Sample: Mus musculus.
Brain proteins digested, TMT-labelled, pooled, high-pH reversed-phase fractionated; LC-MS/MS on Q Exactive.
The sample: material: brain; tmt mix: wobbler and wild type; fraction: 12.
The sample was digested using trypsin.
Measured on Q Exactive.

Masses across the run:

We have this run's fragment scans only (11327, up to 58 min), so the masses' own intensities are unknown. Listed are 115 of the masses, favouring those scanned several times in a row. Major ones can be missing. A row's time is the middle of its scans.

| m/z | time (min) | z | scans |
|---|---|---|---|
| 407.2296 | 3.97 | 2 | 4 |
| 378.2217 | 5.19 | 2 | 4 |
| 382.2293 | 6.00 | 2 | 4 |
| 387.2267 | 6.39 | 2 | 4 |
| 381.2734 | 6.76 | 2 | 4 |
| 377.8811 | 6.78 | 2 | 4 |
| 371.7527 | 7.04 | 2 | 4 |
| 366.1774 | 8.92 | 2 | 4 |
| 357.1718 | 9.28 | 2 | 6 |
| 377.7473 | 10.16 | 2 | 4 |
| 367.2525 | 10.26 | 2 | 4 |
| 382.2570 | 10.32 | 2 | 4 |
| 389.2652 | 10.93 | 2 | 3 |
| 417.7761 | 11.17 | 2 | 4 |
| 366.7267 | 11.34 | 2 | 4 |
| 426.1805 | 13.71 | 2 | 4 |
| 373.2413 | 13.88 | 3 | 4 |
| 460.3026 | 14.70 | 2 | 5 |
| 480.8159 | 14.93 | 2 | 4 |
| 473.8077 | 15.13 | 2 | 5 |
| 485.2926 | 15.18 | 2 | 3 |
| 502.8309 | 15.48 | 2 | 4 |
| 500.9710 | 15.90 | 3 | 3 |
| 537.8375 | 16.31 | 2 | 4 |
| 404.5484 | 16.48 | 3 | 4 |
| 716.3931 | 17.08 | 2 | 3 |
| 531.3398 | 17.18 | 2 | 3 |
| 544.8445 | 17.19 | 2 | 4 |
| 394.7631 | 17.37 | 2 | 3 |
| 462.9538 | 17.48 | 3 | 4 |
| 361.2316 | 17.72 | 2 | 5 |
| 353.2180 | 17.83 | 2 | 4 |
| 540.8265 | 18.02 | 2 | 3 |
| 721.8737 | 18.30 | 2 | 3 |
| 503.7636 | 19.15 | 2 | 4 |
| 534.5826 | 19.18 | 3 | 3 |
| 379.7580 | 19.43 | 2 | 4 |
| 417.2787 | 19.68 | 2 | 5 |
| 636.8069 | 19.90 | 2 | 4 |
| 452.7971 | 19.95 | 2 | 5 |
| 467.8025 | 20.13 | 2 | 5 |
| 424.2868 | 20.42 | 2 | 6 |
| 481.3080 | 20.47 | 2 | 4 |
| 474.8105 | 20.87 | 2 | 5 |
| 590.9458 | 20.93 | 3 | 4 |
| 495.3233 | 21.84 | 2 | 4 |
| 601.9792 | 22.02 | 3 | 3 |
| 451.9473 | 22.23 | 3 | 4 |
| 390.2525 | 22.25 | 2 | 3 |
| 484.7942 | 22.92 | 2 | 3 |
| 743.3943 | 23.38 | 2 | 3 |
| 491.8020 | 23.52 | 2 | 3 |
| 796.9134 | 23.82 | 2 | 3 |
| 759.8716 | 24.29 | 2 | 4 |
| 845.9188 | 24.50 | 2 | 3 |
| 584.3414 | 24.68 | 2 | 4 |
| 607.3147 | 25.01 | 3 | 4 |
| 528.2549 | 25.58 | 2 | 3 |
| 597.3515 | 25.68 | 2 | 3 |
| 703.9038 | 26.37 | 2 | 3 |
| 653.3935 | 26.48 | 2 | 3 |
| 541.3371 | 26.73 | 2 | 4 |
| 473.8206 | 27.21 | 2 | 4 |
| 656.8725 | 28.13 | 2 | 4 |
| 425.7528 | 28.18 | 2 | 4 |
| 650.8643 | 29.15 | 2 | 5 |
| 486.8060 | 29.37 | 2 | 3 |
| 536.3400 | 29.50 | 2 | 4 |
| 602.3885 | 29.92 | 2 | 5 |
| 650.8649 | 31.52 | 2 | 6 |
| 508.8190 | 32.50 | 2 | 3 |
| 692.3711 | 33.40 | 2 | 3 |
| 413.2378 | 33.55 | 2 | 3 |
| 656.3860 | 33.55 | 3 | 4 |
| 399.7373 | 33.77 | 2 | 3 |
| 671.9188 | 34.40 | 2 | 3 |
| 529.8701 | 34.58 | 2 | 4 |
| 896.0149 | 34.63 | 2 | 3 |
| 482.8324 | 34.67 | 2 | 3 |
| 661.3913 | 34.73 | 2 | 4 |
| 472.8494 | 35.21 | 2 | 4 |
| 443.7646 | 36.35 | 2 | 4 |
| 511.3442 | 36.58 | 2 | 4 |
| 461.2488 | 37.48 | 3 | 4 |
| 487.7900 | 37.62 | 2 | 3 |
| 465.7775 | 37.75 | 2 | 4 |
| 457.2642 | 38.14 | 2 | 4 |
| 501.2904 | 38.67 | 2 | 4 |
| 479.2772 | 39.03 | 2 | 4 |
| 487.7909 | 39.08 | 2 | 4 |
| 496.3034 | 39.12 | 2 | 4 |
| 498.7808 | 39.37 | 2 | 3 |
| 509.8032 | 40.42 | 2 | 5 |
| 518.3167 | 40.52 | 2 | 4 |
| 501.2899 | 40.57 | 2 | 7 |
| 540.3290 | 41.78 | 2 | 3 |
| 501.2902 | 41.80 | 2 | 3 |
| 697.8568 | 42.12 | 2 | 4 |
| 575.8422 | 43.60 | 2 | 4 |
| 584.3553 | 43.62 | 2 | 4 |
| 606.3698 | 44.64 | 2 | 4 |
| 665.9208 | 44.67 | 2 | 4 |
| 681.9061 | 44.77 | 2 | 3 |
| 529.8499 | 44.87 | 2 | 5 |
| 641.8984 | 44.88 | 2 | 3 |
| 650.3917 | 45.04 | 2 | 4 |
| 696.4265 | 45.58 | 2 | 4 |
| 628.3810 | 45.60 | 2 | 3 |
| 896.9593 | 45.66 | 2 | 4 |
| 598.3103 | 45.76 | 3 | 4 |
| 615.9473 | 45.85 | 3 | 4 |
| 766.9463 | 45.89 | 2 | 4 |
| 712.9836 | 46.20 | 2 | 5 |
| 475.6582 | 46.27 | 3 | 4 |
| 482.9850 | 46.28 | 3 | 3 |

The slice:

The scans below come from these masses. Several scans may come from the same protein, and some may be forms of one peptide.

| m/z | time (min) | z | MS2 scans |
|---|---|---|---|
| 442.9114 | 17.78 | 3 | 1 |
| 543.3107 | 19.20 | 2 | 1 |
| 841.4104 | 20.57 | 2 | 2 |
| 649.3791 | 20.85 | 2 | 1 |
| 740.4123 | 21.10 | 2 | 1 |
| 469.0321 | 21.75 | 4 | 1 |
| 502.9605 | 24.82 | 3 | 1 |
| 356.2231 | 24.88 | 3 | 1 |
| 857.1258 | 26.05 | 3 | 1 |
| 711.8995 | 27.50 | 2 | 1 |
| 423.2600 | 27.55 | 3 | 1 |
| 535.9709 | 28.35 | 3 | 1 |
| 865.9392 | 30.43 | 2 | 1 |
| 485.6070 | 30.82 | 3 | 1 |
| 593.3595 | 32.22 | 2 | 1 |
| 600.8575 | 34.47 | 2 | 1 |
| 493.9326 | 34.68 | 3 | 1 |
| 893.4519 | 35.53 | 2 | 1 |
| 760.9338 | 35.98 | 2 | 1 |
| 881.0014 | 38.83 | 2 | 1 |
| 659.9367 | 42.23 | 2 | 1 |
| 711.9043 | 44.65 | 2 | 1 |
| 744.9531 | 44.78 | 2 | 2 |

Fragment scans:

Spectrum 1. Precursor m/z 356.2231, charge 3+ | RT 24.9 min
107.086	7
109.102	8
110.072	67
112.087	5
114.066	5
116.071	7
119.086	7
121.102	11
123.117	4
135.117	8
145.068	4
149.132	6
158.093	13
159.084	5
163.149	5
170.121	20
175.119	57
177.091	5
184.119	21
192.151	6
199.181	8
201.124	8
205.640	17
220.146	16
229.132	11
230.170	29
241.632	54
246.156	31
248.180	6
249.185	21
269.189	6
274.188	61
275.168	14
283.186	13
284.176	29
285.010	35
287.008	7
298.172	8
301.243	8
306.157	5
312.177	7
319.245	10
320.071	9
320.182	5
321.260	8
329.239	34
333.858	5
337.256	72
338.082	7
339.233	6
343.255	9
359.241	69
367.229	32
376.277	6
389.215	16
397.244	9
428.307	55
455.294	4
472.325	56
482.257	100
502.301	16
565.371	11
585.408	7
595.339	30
Likeliest peptide: (tmt)-HDLLLAR, high, 99%
From: G-protein-signaling modulator 1 (Gpsm1, Q6IR34)
Peaks accounted for: y1 = 175.119 | y2 = 246.156 | y3 = 359.241 | y4 = 472.325 | y5 = 585.408 | b1 = 367.229 | b1++ = 184.119 | b2 = 482.257 | b2++ = 241.632 | b3 = 595.339 | b3++ = 298.172 | y1-NH3 = 158.093 | y2-NH3 = 229.132 | y4-NH3 = 455.294 | a1 = 339.233 | imm. H = 110.072 | imm. R-NH3 = 112.087 | whole tag = 230.170

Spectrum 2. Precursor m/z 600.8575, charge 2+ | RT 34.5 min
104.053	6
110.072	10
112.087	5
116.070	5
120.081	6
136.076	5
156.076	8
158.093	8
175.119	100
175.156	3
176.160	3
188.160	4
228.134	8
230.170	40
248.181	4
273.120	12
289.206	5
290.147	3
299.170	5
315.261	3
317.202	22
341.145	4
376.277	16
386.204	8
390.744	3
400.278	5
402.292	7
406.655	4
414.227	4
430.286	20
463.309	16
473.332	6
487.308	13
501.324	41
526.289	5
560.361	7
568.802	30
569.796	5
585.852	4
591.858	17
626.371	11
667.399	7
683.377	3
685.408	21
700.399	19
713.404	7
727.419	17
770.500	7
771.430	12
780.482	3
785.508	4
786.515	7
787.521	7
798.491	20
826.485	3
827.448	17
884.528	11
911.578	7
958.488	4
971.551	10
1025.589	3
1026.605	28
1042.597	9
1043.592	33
Likeliest peptide: (tmt)-SLAPSILDR, high, 99%
From: Protein kish-A (Tmem167a, Q9CR64)
Peaks accounted for: y1 = 175.119 | y2 = 290.147 | y6 = 700.399 | y7 = 771.430 | y8 = 884.528 | b1 = 317.202 | b2 = 430.286 | b3 = 501.324 | b5 = 685.408 | b6 = 798.491 | b7 = 911.578 | b8 = 1026.605 | y1-NH3 = 158.093 | y2-NH3 = 273.120 | y3-NH3 = 386.204 | y6-NH3 = 683.377 | b5-H2O = 667.399 | b6-H2O = 780.482 | a1 = 289.206 | a2 = 402.292 | a3 = 473.332 | a6 = 770.500 | p-H2O++ = 591.858 | int(PSILD) = 526.289 | imm. R-NH3 = 112.087 | whole tag = 230.170

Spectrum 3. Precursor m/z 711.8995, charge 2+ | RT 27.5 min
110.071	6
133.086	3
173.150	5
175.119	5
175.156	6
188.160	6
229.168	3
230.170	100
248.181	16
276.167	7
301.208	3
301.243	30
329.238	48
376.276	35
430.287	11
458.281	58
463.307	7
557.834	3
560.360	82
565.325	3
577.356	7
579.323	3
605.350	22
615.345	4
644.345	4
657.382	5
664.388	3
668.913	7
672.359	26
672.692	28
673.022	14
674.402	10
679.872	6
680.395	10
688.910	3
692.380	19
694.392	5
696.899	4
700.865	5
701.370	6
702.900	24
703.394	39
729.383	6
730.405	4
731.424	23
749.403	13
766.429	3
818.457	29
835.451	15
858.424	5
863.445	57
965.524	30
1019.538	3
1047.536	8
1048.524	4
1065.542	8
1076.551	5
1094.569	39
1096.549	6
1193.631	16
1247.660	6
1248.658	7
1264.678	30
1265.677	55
Likeliest peptide: (tmt)-VEFSGNPSK(tmt), high, 99%
From: Sodium channel regulatory subunit beta-2 (Scn2b, Q56A07)
Peaks accounted for: y1 = 376.276 | y2 = 463.307 | y3 = 560.360 | y4 = 674.402 | y5 = 731.424 | y6 = 818.457 | y7 = 965.524 | y8 = 1094.569 | b1 = 329.238 | b2 = 458.281 | b3 = 605.350 | b4 = 692.380 | b5 = 749.403 | b6 = 863.445 | b8 = 1047.536 | y4-NH3 = 657.382 | y8-H2O = 1076.551 | a1 = 301.243 | a2 = 430.287 | a3 = 577.356 | a4 = 664.388 | a6 = 835.451 | a8 = 1019.538 | p-H2O++ = 702.900 | p-NH3++ = 703.394 | whole tag = 230.170

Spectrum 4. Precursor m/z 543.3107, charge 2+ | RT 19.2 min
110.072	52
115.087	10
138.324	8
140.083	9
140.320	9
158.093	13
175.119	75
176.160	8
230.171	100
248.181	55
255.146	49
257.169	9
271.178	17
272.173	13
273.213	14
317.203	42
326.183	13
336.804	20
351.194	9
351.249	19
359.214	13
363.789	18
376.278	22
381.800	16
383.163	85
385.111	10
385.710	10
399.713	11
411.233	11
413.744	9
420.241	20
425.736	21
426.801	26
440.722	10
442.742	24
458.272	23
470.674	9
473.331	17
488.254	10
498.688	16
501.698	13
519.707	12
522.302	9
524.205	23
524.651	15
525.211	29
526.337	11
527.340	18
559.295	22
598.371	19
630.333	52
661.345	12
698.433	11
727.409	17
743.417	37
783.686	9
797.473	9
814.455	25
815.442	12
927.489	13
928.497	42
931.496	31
Likeliest peptide: (tmt)-EEAALAPR, high, 99%
From: Glutamate receptor ionotropic, NMDA 2B (Grin2b, Q01097)
Peaks accounted for: y1 = 175.119 | y2 = 272.173 | y6 = 598.371 | y7 = 727.409 | b1 = 359.214 | b2 = 488.254 | b3 = 559.295 | b4 = 630.333 | b5 = 743.417 | b6 = 814.455 | y1-NH3 = 158.093 | y2-NH3 = 255.146 | y3-NH3 = 326.183 | whole tag = 230.171

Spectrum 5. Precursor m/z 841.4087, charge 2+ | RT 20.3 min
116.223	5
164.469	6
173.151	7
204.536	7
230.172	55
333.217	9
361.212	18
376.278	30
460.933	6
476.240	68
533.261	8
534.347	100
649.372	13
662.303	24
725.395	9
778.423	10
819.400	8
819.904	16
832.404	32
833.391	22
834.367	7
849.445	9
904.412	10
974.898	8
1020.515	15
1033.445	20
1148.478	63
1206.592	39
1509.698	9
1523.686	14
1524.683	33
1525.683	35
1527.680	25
Likeliest peptide: (tmt)-MDGEGNAEDGTK(tmt), high, 99%
From: Sodium channel regulatory subunit beta-2 (Scn2b, Q56A07)
Peaks accounted for: y1 = 376.278 | y3 = 534.347 | y4 = 649.372 | y5 = 778.423 | y6 = 849.445 | y8 = 1020.515 | y10 = 1206.592 | b1 = 361.212 | b2 = 476.240 | b3 = 533.261 | b4 = 662.303 | b7 = 904.412 | b8 = 1033.445 | b9 = 1148.478 | a1 = 333.217 | p-H2O++ = 832.404 | whole tag = 230.172

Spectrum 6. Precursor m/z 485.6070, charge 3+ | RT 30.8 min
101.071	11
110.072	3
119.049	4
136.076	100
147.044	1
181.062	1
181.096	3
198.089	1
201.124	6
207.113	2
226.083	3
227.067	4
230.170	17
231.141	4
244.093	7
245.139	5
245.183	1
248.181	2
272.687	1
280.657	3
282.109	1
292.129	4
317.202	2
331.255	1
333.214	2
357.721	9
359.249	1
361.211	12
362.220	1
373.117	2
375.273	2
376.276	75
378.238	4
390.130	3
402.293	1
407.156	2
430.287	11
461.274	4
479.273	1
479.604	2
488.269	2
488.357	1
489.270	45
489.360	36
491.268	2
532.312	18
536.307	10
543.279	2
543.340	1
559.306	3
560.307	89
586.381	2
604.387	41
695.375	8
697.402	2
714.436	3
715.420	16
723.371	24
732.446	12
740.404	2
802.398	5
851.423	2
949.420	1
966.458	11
Likeliest peptide: (tmt)-MQAYQDIK(tmt), high, 99%
From: Neuronal membrane glycoprotein M6-b (Gpm6b, P35803)
Peaks accounted for: y1 = 376.276 | y2 = 489.360 | y2++ = 245.183 | y3 = 604.387 | y4 = 732.446 | b1 = 361.211 | b2 = 489.270 | b3 = 560.307 | b4 = 723.371 | b5 = 851.423 | b6 = 966.458 | y1-NH3 = 359.249 | y3-H2O = 586.381 | y4-H2O = 714.436 | y4-NH3 = 715.420 | y4-H2O++ = 357.721 | b3-NH3 = 543.279 | a1 = 333.214 | a2 = 461.274 | a3 = 532.312 | a4 = 695.375 | p-H2O+++ = 479.604 | int(QD) = 244.093 | int(YQ) = 292.129 | int(YQD) = 407.156 | imm. Q = 101.071 | imm. Y = 136.076 | whole tag = 230.170

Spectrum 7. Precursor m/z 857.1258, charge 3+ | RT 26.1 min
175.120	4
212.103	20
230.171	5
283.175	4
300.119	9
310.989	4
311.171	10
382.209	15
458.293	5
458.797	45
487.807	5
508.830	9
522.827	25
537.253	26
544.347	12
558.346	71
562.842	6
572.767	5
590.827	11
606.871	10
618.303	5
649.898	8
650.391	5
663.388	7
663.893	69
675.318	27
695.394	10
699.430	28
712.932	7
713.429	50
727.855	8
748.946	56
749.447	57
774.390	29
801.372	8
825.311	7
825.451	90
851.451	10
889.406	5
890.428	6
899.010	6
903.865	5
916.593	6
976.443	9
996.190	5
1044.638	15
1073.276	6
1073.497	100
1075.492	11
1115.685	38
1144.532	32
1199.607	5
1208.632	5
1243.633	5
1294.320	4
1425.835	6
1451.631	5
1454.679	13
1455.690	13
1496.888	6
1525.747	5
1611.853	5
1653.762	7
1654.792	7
Likeliest peptide: (tmt)-IK(tmt)TDGAAPNVAPSDVGGGGGTNR, high, 99%
From: Contactin-1 (Cntn1, P12960)
Peaks accounted for: y1 = 175.120 | y7 = 618.303 | y8 = 675.318 | y9 = 774.390 | y10 = 889.406 | y11 = 976.443 | y12 = 1073.497 | y12++ = 537.253 | y13 = 1144.532 | y13++ = 572.767 | y16 = 1454.679 | y16++ = 727.855 | y17 = 1525.747 | b4 = 916.593 | b4++ = 458.797 | b6 = 1044.638 | b6++ = 522.827 | b7 = 1115.685 | b7++ = 558.346 | b8++ = 606.871 | b9++ = 663.893 | b10 = 1425.835 | b10++ = 713.429 | b11 = 1496.888 | b11++ = 748.946 | p-NH3+++ = 851.451 | int(PN) = 212.103 | int(PSD) = 300.119 | int(PNV) = 311.171 | int(APNV) = 382.209 | whole tag = 230.171 | b11++ M+1 = 749.447 | y16 M+1 = 1455.690

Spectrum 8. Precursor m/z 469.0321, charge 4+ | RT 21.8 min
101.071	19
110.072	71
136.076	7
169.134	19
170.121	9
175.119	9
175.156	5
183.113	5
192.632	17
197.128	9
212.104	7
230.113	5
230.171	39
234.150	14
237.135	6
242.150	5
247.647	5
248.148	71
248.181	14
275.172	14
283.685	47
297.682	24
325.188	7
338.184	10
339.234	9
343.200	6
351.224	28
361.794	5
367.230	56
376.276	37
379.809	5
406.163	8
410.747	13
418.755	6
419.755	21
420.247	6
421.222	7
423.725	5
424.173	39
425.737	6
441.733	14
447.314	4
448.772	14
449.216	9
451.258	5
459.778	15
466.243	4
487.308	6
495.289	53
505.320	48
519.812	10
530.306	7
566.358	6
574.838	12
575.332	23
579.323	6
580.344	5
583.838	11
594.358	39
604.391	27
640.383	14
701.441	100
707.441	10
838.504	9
Likeliest peptide: (tmt)-HQVIQTVHPVEK(tmt), high, 99%
From: Activity-dependent neuroprotector homeobox protein (Adnp, Q9Z103)
Peaks accounted for: y1 = 376.276 | y2 = 505.320 | y3 = 604.391 | y4 = 701.441 | y4++ = 351.224 | y5 = 838.504 | y5++ = 419.755 | y7++ = 519.812 | y8++ = 583.838 | y9++ = 640.383 | b1 = 367.230 | b2 = 495.289 | b2++ = 248.148 | b3 = 594.358 | b3++ = 297.682 | b4 = 707.441 | y2-H2O = 487.308 | y5-H2O++ = 410.747 | y8-H2O++ = 574.838 | y8-NH3++ = 575.332 | b6-H2O++ = 459.778 | a1 = 339.234 | a3 = 566.358 | int(PV-CO) = 169.134 | int(PV) = 197.128 | int(QT-H2O) = 212.104 | int(QT) = 230.113 | int(VH) = 237.135 | int(IQ) = 242.150 | int(IQT-H2O) = 325.188 | int(TVH) = 338.184 | int(IQT) = 343.200 | int(QTVH) = 466.243 | imm. Q = 101.071 | imm. H = 110.072 | whole tag = 230.171

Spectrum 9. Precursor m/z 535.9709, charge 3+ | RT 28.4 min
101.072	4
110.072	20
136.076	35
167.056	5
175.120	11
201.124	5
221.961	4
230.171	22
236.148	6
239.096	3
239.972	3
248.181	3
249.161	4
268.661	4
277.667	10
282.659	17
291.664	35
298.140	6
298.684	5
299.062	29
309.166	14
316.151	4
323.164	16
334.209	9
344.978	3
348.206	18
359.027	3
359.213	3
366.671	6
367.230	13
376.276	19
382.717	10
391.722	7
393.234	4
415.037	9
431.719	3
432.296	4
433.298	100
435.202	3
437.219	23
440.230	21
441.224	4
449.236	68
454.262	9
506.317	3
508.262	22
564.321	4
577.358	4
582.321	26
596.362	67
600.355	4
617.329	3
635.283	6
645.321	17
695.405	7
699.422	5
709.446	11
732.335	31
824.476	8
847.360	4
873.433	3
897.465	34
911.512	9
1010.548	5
Likeliest peptide: (tmt)-HSQLSDLYGK(tmt), high, 99%
From: Glutamate receptor ionotropic, NMDA 2B (Grin2b, Q01097)
Peaks accounted for: y1 = 376.276 | y2 = 433.298 | y3 = 596.362 | y3++ = 298.684 | y4 = 709.446 | y5 = 824.476 | y6 = 911.512 | b1 = 367.230 | b2 = 454.262 | b3 = 582.321 | b3++ = 291.664 | b4 = 695.405 | b4++ = 348.206 | b5++ = 391.722 | b6 = 897.465 | b6++ = 449.236 | b7 = 1010.548 | b3-H2O++ = 282.659 | b5-H2O++ = 382.717 | b6-H2O++ = 440.230 | int(LS) = 201.124 | int(LSD-H2O) = 298.140 | int(LSD) = 316.151 | imm. Q = 101.072 | imm. H = 110.072 | imm. Y = 136.076 | whole tag = 230.171
Likely co-fragmented peptide: (tmt)-YDHLDPAEMER, 3+, precursor 535.59. Ions: y1 = 175.120 | y3 = 435.202 | b2 = 508.262 | y5 = 635.283 | b3 = 645.321 | y6 = 732.335 | y7 = 847.360 | b5 = 873.433

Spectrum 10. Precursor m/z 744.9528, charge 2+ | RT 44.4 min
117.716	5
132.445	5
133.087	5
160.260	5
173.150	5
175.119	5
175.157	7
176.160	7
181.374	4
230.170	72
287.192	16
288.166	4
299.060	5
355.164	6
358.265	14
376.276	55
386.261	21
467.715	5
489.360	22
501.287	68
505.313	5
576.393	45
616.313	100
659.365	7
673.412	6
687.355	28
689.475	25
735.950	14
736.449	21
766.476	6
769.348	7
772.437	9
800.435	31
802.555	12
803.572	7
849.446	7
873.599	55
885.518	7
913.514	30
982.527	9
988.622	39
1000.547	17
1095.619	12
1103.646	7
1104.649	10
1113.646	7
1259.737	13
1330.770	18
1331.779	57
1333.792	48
Likeliest peptide: (tmt)-GVDDALLSLK(tmt), high, 99%
From: Glutamate receptor ionotropic, NMDA 2B (Grin2b, Q01097)
Peaks accounted for: y1 = 376.276 | y2 = 489.360 | y3 = 576.393 | y4 = 689.475 | y5 = 802.555 | y6 = 873.599 | y7 = 988.622 | y8 = 1103.646 | b1 = 287.192 | b2 = 386.261 | b3 = 501.287 | b4 = 616.313 | b5 = 687.355 | b6 = 800.435 | b7 = 913.514 | b8 = 1000.547 | b9 = 1113.646 | b8-H2O = 982.527 | b9-H2O = 1095.619 | a2 = 358.265 | a6 = 772.437 | a7 = 885.518 | p-H2O++ = 735.950 | p-NH3++ = 736.449 | whole tag = 230.170 | y8 M+1 = 1104.649

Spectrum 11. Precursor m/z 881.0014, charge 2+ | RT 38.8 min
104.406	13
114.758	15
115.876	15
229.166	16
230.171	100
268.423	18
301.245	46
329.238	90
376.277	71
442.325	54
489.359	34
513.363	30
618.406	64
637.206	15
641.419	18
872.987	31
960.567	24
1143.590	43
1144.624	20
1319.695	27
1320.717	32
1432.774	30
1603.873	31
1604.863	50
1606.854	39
Likeliest peptide: (tmt)-VLAQC(cam)NIDELK(tmt), high, 99%
From: Kinase D-interacting substrate of 220 kDa (Kidins220, E9Q9B7)
Peaks accounted for: y1 = 376.277 | y2 = 489.359 | y3 = 618.406 | y6 = 960.567 | y9 = 1319.695 | y10 = 1432.774 | b1 = 329.238 | b2 = 442.325 | b3 = 513.363 | b4 = 641.419 | b8 = 1143.590 | a1 = 301.245 | whole tag = 230.171

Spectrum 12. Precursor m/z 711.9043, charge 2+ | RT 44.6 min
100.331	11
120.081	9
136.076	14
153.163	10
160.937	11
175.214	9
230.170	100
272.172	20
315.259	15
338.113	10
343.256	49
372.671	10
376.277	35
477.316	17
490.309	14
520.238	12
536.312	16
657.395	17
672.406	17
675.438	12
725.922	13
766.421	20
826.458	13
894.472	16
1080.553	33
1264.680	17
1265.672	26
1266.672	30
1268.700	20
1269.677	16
Likeliest peptide: (tmt)-LWQMVC(cam)K(tmt), high, 98%
From: Transcription termination factor 2, mitochondrial (Mterf2, Q8BKY8)
Peaks accounted for: y1 = 376.277 | y2 = 536.312 | y4 = 766.421 | y5 = 894.472 | y6 = 1080.553 | b1 = 343.256 | b3 = 657.395 | a1 = 315.259 | whole tag = 230.170

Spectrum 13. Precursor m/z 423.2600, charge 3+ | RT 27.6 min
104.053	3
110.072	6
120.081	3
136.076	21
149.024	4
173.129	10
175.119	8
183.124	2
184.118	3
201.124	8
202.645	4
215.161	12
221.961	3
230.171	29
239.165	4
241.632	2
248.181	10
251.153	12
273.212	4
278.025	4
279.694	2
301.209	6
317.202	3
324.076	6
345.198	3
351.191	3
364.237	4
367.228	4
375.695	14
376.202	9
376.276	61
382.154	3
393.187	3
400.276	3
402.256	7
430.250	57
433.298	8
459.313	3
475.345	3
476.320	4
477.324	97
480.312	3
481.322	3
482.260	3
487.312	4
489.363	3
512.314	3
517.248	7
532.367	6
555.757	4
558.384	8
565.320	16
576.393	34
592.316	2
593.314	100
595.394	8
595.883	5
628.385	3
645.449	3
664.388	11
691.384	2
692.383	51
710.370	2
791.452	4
Likeliest peptide: (tmt)-AEYVVTK(tmt), high, 99%
From: NADH dehydrogenase [ubiquinone] iron-sulfur protein 7, mitochondrial (Ndufs7, Q9DC70)
Peaks accounted for: y1 = 376.276 | y2 = 477.324 | y2++ = 239.165 | y3 = 576.393 | b1 = 301.209 | b2 = 430.250 | b3 = 593.314 | b4 = 692.383 | b5 = 791.452 | y2-H2O = 459.313 | y3-H2O = 558.384 | y3-H2O++ = 279.694 | a1 = 273.212 | a2 = 402.256 | a3 = 565.320 | a4 = 664.388 | int(VT-CO) = 173.129 | int(VT) = 201.124 | imm. Y = 136.076 | whole tag = 230.171

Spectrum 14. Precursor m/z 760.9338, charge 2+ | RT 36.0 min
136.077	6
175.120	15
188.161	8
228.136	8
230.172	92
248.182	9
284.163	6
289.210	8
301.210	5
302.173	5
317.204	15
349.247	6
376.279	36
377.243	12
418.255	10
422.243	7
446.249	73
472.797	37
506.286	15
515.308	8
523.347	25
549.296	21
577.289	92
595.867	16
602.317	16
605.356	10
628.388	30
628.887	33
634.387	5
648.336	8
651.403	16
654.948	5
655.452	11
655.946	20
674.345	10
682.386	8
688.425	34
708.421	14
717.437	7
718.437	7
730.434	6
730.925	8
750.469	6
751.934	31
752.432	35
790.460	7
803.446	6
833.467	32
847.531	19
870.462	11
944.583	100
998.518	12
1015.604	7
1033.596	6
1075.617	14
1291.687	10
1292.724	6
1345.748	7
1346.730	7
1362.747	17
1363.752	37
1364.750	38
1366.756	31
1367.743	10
Likeliest peptide: (tmt)-SEMPPVQFK(tmt), high, 99%
From: Rap1 GTPase-GDP dissociation stimulator 1 (Rap1gds1, E9Q912)
Peaks accounted for: y1 = 376.279 | y2 = 523.347 | y3 = 651.403 | y4 = 750.469 | y5 = 847.531 | y6 = 944.583 | y6++ = 472.797 | y7 = 1075.617 | b1 = 317.204 | b2 = 446.249 | b3 = 577.289 | b4 = 674.345 | b6 = 870.462 | b7 = 998.518 | y3-NH3 = 634.387 | a1 = 289.210 | a2 = 418.255 | a3 = 549.296 | p-H2O++ = 751.934 | p-NH3++ = 752.432 | int(VQ) = 228.136 | int(PPVQ) = 422.243 | whole tag = 230.172
Likely co-fragmented peptide: (tmt)-FEVIDK(tmt)PQS, 2+, precursor 760.94. Ions: b2 = 506.286 | b3 = 605.356 | y4 = 688.425 | b4 = 718.437 | y5 = 803.446 | b5 = 833.467 | y7 = 1015.604

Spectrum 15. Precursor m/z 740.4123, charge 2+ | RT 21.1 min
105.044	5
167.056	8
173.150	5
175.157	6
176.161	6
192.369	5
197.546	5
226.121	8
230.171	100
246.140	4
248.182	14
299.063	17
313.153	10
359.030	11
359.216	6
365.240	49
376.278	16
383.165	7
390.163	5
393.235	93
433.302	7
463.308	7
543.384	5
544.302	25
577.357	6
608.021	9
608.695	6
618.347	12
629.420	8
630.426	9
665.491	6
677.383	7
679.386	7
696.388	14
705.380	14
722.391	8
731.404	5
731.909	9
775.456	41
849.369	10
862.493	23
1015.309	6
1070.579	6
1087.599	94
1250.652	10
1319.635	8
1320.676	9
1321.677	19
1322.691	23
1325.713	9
Likeliest peptide: (tmt)-YPQSPTNSK(tmt), high, 99%
From: Glutamate receptor ionotropic, NMDA 2B (Grin2b, Q01097)
Peaks accounted for: y1 = 376.278 | y2 = 463.308 | y3 = 577.357 | y5 = 775.456 | y6 = 862.493 | y8 = 1087.599 | y8++ = 544.302 | b1 = 393.235 | b3 = 618.347 | b4 = 705.380 | y8-NH3 = 1070.579 | a1 = 365.240 | a4 = 677.383 | p-NH3++ = 731.909 | int(PQ) = 226.121 | int(PQS) = 313.153 | whole tag = 230.171

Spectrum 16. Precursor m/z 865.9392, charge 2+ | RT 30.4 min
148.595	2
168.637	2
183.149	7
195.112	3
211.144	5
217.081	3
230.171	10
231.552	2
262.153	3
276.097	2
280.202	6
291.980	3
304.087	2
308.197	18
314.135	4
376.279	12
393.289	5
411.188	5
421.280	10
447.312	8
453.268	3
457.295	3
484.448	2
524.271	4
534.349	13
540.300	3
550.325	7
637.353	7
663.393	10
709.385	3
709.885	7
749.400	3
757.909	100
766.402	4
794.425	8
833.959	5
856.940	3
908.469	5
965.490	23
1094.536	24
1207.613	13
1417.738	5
Likeliest peptide: TDPPIIEGNMESAK(tmt), high, 99%
From: Contactin-1 (Cntn1, P12960)
Peaks accounted for: y1 = 376.279 | y2 = 447.312 | y3 = 534.349 | y4 = 663.393 | y5 = 794.425 | y6 = 908.469 | y7 = 965.490 | y8 = 1094.536 | y9 = 1207.613 | y11 = 1417.738 | y11++ = 709.385 | y12++ = 757.909 | b2 = 217.081 | b3 = 314.135 | b4 = 411.188 | b5 = 524.271 | b6 = 637.353 | b7 = 766.402 | y12-NH3++ = 749.400 | p-H2O++ = 856.940 | int(PI-CO) = 183.149 | int(PP) = 195.112 | int(PI) = 211.144 | int(PPI) = 308.197 | int(PPII) = 421.280 | int(PIIE) = 453.268 | int(PPIIE) = 550.325 | whole tag = 230.171

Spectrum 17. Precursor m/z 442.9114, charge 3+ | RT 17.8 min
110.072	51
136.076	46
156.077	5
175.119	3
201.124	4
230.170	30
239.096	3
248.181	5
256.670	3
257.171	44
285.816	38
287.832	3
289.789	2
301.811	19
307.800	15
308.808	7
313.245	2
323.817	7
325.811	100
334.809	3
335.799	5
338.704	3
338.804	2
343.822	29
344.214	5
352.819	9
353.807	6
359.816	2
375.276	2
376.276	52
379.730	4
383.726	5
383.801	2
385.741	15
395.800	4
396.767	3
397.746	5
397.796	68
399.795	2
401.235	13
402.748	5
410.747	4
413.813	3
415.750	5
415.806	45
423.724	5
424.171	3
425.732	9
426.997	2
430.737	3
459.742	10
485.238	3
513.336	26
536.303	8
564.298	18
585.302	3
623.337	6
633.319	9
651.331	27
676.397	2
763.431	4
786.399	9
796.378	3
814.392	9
Likeliest peptide: (tmt)-NGYSYHK(tmt), high, 99%
From: Contactin-1 (Cntn1, P12960)
Peaks accounted for: y1 = 376.276 | y2 = 513.336 | y2++ = 257.171 | y3 = 676.397 | y3++ = 338.704 | y4 = 763.431 | b1 = 344.214 | b2 = 401.235 | b3 = 564.298 | b4 = 651.331 | b5 = 814.392 | b4-H2O = 633.319 | b5-H2O = 796.378 | a3 = 536.303 | a4 = 623.337 | a5 = 786.399 | imm. H = 110.072 | imm. Y = 136.076 | whole tag = 230.170

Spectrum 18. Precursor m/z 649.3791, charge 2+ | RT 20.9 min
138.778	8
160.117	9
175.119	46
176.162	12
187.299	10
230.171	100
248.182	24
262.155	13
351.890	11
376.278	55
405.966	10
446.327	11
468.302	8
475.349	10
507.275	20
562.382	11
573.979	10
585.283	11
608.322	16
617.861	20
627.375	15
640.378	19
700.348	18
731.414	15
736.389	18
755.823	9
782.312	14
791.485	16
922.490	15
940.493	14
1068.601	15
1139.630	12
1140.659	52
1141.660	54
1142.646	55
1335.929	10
Likeliest peptide: (tmt)-GGYTQSVK(tmt), high, 98%
From: Kinase D-interacting substrate of 220 kDa (Kidins220, E9Q9B7)
Peaks accounted for: y1 = 376.278 | y2 = 475.349 | y3 = 562.382 | y5 = 791.485 | b3 = 507.275 | b4 = 608.322 | b5 = 736.389 | b7 = 922.490 | p-H2O++ = 640.378 | whole tag = 230.171

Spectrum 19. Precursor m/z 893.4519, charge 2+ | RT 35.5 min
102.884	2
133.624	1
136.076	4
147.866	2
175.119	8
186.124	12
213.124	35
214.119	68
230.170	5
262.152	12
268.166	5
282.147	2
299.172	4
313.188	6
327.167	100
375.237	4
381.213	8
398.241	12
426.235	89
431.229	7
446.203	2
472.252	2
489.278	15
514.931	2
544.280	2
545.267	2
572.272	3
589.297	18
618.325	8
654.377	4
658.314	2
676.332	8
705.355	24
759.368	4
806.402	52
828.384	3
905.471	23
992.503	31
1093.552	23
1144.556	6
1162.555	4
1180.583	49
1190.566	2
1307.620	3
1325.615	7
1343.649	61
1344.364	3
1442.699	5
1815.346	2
Likeliest peptide: (tmt)-NVYSTSVTSENLSR, fairly high, 90%
From: Microtubule-associated protein RP/EB family member 3 (Mapre3, Q6PER3)
Peaks accounted for: y1 = 175.119 | y2 = 262.152 | y3 = 375.237 | y4 = 489.278 | y5 = 618.325 | y6 = 705.355 | y7 = 806.402 | y8 = 905.471 | y9 = 992.503 | y10 = 1093.552 | y11 = 1180.583 | y12 = 1343.649 | y4-NH3 = 472.252 | imm. Y = 136.076 | whole tag = 230.170

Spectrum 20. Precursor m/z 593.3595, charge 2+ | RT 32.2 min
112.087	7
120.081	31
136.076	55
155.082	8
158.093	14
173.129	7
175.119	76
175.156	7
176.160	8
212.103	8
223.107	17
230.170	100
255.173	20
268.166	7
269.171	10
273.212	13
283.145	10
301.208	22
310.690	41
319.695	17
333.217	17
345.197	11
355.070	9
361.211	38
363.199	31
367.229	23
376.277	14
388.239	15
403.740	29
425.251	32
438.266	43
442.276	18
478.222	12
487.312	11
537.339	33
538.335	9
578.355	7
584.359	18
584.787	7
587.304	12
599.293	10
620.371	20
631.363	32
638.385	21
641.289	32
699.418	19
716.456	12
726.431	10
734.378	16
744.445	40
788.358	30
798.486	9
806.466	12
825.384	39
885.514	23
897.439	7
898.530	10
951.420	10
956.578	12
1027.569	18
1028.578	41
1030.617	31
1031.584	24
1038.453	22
Likeliest peptide: (tmt)-ASVGSLPGLR, high, 99%
From: G-protein-signaling modulator 1 (Gpsm1, Q6IR34)
Peaks accounted for: y1 = 175.119 | y4 = 442.276 | y7 = 699.418 | y8 = 798.486 | y9 = 885.514 | b1 = 301.208 | b2 = 388.239 | b3 = 487.312 | b5 = 631.363 | b6 = 744.445 | b8 = 898.530 | y1-NH3 = 158.093 | y4-NH3 = 425.251 | y5-NH3 = 538.335 | b6-H2O = 726.431 | a1 = 273.212 | a6 = 716.456 | p-H2O++ = 584.359 | int(LPG) = 268.166 | imm. R-NH3 = 112.087 | whole tag = 230.170
Likely co-fragmented peptide: (tmt)-HAVTVSYFYDSTR, 3+, precursor 592.30. Ions: y3 = 363.199 | b2 = 438.266 | b3 = 537.339 | b4 = 638.385 | y5 = 641.289 | y6 = 788.358 | y7 = 951.420 | y8 = 1038.453

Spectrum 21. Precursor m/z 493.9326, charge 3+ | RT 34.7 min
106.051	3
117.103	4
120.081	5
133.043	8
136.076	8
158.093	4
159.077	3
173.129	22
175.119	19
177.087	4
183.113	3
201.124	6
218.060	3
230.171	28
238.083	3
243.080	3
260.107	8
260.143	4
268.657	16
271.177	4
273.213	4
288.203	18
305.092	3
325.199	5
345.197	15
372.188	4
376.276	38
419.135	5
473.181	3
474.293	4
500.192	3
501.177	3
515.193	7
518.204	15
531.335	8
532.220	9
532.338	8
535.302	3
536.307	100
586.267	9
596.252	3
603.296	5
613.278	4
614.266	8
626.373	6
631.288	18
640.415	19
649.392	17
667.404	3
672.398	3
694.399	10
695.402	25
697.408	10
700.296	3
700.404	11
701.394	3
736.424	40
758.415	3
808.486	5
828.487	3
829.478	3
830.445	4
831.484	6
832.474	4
Likeliest peptide: VC(cam)GSNLLSIC(cam)K(tmt), high, 99%
From: Myelin proteolipid protein (Plp1, P60202)
Peaks accounted for: y1 = 376.276 | y2 = 536.307 | y2++ = 268.657 | y3 = 649.392 | y3++ = 325.199 | y4 = 736.424 | b2 = 260.107 | b5 = 518.204 | b6 = 631.288 | y2-NH3++ = 260.143 | y5-NH3 = 832.474 | b5-H2O = 500.192 | b5-NH3 = 501.177 | b6-H2O = 613.278 | b6-NH3 = 614.266 | a6 = 603.296 | int(LS-CO) = 173.129 | int(LS-H2O) = 183.113 | int(LS) = 201.124 | int(C(cam)G) = 218.060 | int(C(cam)GS) = 305.092 | int(GSNL) = 372.188 | int(C(cam)GSN) = 419.135 | imm. C(cam) = 133.043 | whole tag = 230.171

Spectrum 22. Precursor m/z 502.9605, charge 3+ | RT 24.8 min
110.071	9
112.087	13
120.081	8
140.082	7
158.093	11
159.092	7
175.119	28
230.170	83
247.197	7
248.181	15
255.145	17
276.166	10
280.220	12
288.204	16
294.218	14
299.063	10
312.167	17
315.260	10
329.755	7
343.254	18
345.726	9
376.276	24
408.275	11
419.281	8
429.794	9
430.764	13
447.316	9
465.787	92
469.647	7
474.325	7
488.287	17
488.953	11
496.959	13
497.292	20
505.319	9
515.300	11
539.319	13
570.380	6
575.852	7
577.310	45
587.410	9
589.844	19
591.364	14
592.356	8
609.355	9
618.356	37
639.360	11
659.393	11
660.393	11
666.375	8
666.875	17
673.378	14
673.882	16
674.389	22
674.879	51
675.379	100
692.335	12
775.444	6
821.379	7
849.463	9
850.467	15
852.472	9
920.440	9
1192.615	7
Likeliest peptide: (tmt)-K(tmt)VEDFTGPR, high, 99%
From: Adipocyte-related X-chromosome expressed sequence 1 (Arxes1, C0HK79)
Peaks accounted for: y1 = 175.119 | y5 = 577.310 | y6 = 692.335 | y7 = 821.379 | y8 = 920.440 | b1++ = 294.218 | b3++ = 408.275 | b4++ = 465.787 | b5++ = 539.319 | b6++ = 589.844 | b7++ = 618.356 | b8++ = 666.875 | y1-NH3 = 158.093 | y2-NH3 = 255.145 | y3-NH3 = 312.167 | b7-H2O++ = 609.355 | p-H2O+++ = 496.959 | imm. R-NH3 = 112.087 | imm. F = 120.081 | whole tag = 230.170 | p-H2O+++ M+1 = 497.292

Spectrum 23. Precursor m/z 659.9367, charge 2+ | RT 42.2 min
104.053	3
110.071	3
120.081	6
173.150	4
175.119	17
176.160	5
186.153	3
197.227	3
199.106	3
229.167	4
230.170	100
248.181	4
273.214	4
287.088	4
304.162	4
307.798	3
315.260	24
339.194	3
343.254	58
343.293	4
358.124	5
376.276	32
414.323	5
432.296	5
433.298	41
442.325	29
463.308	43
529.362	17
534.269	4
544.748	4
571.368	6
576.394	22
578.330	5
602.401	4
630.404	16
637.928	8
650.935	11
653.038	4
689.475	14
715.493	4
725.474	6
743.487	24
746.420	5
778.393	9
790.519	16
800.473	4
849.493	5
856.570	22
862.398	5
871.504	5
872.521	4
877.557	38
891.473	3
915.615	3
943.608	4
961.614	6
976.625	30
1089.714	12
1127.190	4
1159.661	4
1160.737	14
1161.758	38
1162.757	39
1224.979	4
Likeliest peptide: (tmt)-LVSTLISK(tmt), high, 99%
From: Importin-9 (Ipo9, Q91YE6)
Peaks accounted for: y1 = 376.276 | y2 = 463.308 | y3 = 576.394 | y4 = 689.475 | y5 = 790.519 | y6 = 877.557 | y7 = 976.625 | b1 = 343.254 | b2 = 442.325 | b3 = 529.362 | b4 = 630.404 | b5 = 743.487 | b6 = 856.570 | b7 = 943.608 | b5-H2O = 725.474 | a1 = 315.260 | a2 = 414.323 | a5 = 715.493 | a7 = 915.615 | p-H2O++ = 650.935 | whole tag = 230.170

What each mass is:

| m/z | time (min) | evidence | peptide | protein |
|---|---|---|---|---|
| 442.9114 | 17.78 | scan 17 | (tmt)-NGYSYHK(tmt) | Cntn1 |
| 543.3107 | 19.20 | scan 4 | (tmt)-EEAALAPR | Grin2b |
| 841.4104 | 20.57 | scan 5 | (tmt)-MDGEGNAEDGTK(tmt) | Scn2b |
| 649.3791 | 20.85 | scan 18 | (tmt)-GGYTQSVK(tmt) | Kidins220 |
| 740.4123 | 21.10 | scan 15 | (tmt)-YPQSPTNSK(tmt) | Grin2b |
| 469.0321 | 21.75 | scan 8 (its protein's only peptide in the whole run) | (tmt)-HQVIQTVHPVEK(tmt) | Adnp (rests on one peptide) |
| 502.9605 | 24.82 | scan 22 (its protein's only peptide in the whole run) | (tmt)-K(tmt)VEDFTGPR | Arxes1 (rests on one peptide) |
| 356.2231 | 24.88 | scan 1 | (tmt)-HDLLLAR | Gpsm1 |
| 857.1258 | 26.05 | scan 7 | (tmt)-IK(tmt)TDGAAPNVAPSDVGGGGGTNR | Cntn1 |
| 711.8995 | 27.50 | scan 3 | (tmt)-VEFSGNPSK(tmt) | Scn2b |
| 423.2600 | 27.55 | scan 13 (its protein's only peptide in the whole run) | (tmt)-AEYVVTK(tmt) | Ndufs7 (rests on one peptide) |
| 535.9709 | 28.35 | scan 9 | (tmt)-HSQLSDLYGK(tmt) | Grin2b |
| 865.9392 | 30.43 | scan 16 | TDPPIIEGNMESAK(tmt) | Cntn1 |
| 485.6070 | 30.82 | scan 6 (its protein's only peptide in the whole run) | (tmt)-MQAYQDIK(tmt) | Gpm6b (rests on one peptide) |
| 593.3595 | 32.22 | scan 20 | (tmt)-ASVGSLPGLR | Gpsm1 |
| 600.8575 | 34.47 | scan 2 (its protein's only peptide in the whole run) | (tmt)-SLAPSILDR | Tmem167a (rests on one peptide) |
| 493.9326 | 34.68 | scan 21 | VC(cam)GSNLLSIC(cam)K(tmt) | Plp1 |
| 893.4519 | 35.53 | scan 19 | (tmt)-NVYSTSVTSENLSR | Mapre3 |
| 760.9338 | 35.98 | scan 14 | (tmt)-SEMPPVQFK(tmt) | Rap1gds1 |
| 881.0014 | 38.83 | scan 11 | (tmt)-VLAQC(cam)NIDELK(tmt) | Kidins220 |
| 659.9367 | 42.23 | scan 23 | (tmt)-LVSTLISK(tmt) | Ipo9 |
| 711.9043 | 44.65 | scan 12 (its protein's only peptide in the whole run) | (tmt)-LWQMVC(cam)K(tmt) | Mterf2 (rests on one peptide) |
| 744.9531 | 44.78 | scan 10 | (tmt)-GVDDALLSLK(tmt) | Grin2b |

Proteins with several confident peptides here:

- Scans 1 and 20: 2 peptides of G-protein-signaling modulator 1 (Gpsm1, Q6IR34). These scans cover residues 91-97 and 566-575 of its 673 residues.
- Scans 3 and 5: 2 peptides of Sodium channel regulatory subunit beta-2 (Scn2b, Q56A07). These scans cover residues 99-107 and 204-215 of its 215 residues.
- Scans 4, 9, 10 and 15: 4 peptides of Glutamate receptor ionotropic, NMDA 2B (Grin2b, Q01097). These scans cover residues 713-722, 1032-1041, 1281-1289 and 1313-1320 of its 1482 residues.
- Scans 7, 16 and 17: 3 peptides of Contactin-1 (Cntn1, P12960). These scans cover residues 367-373, 656-669 and 701-723 of its 1020 residues.
- Scans 11 and 18: 2 peptides of Kinase D-interacting substrate of 220 kDa (Kidins220, E9Q9B7). These scans cover residues 213-220 and 1269-1279 of its 1793 residues.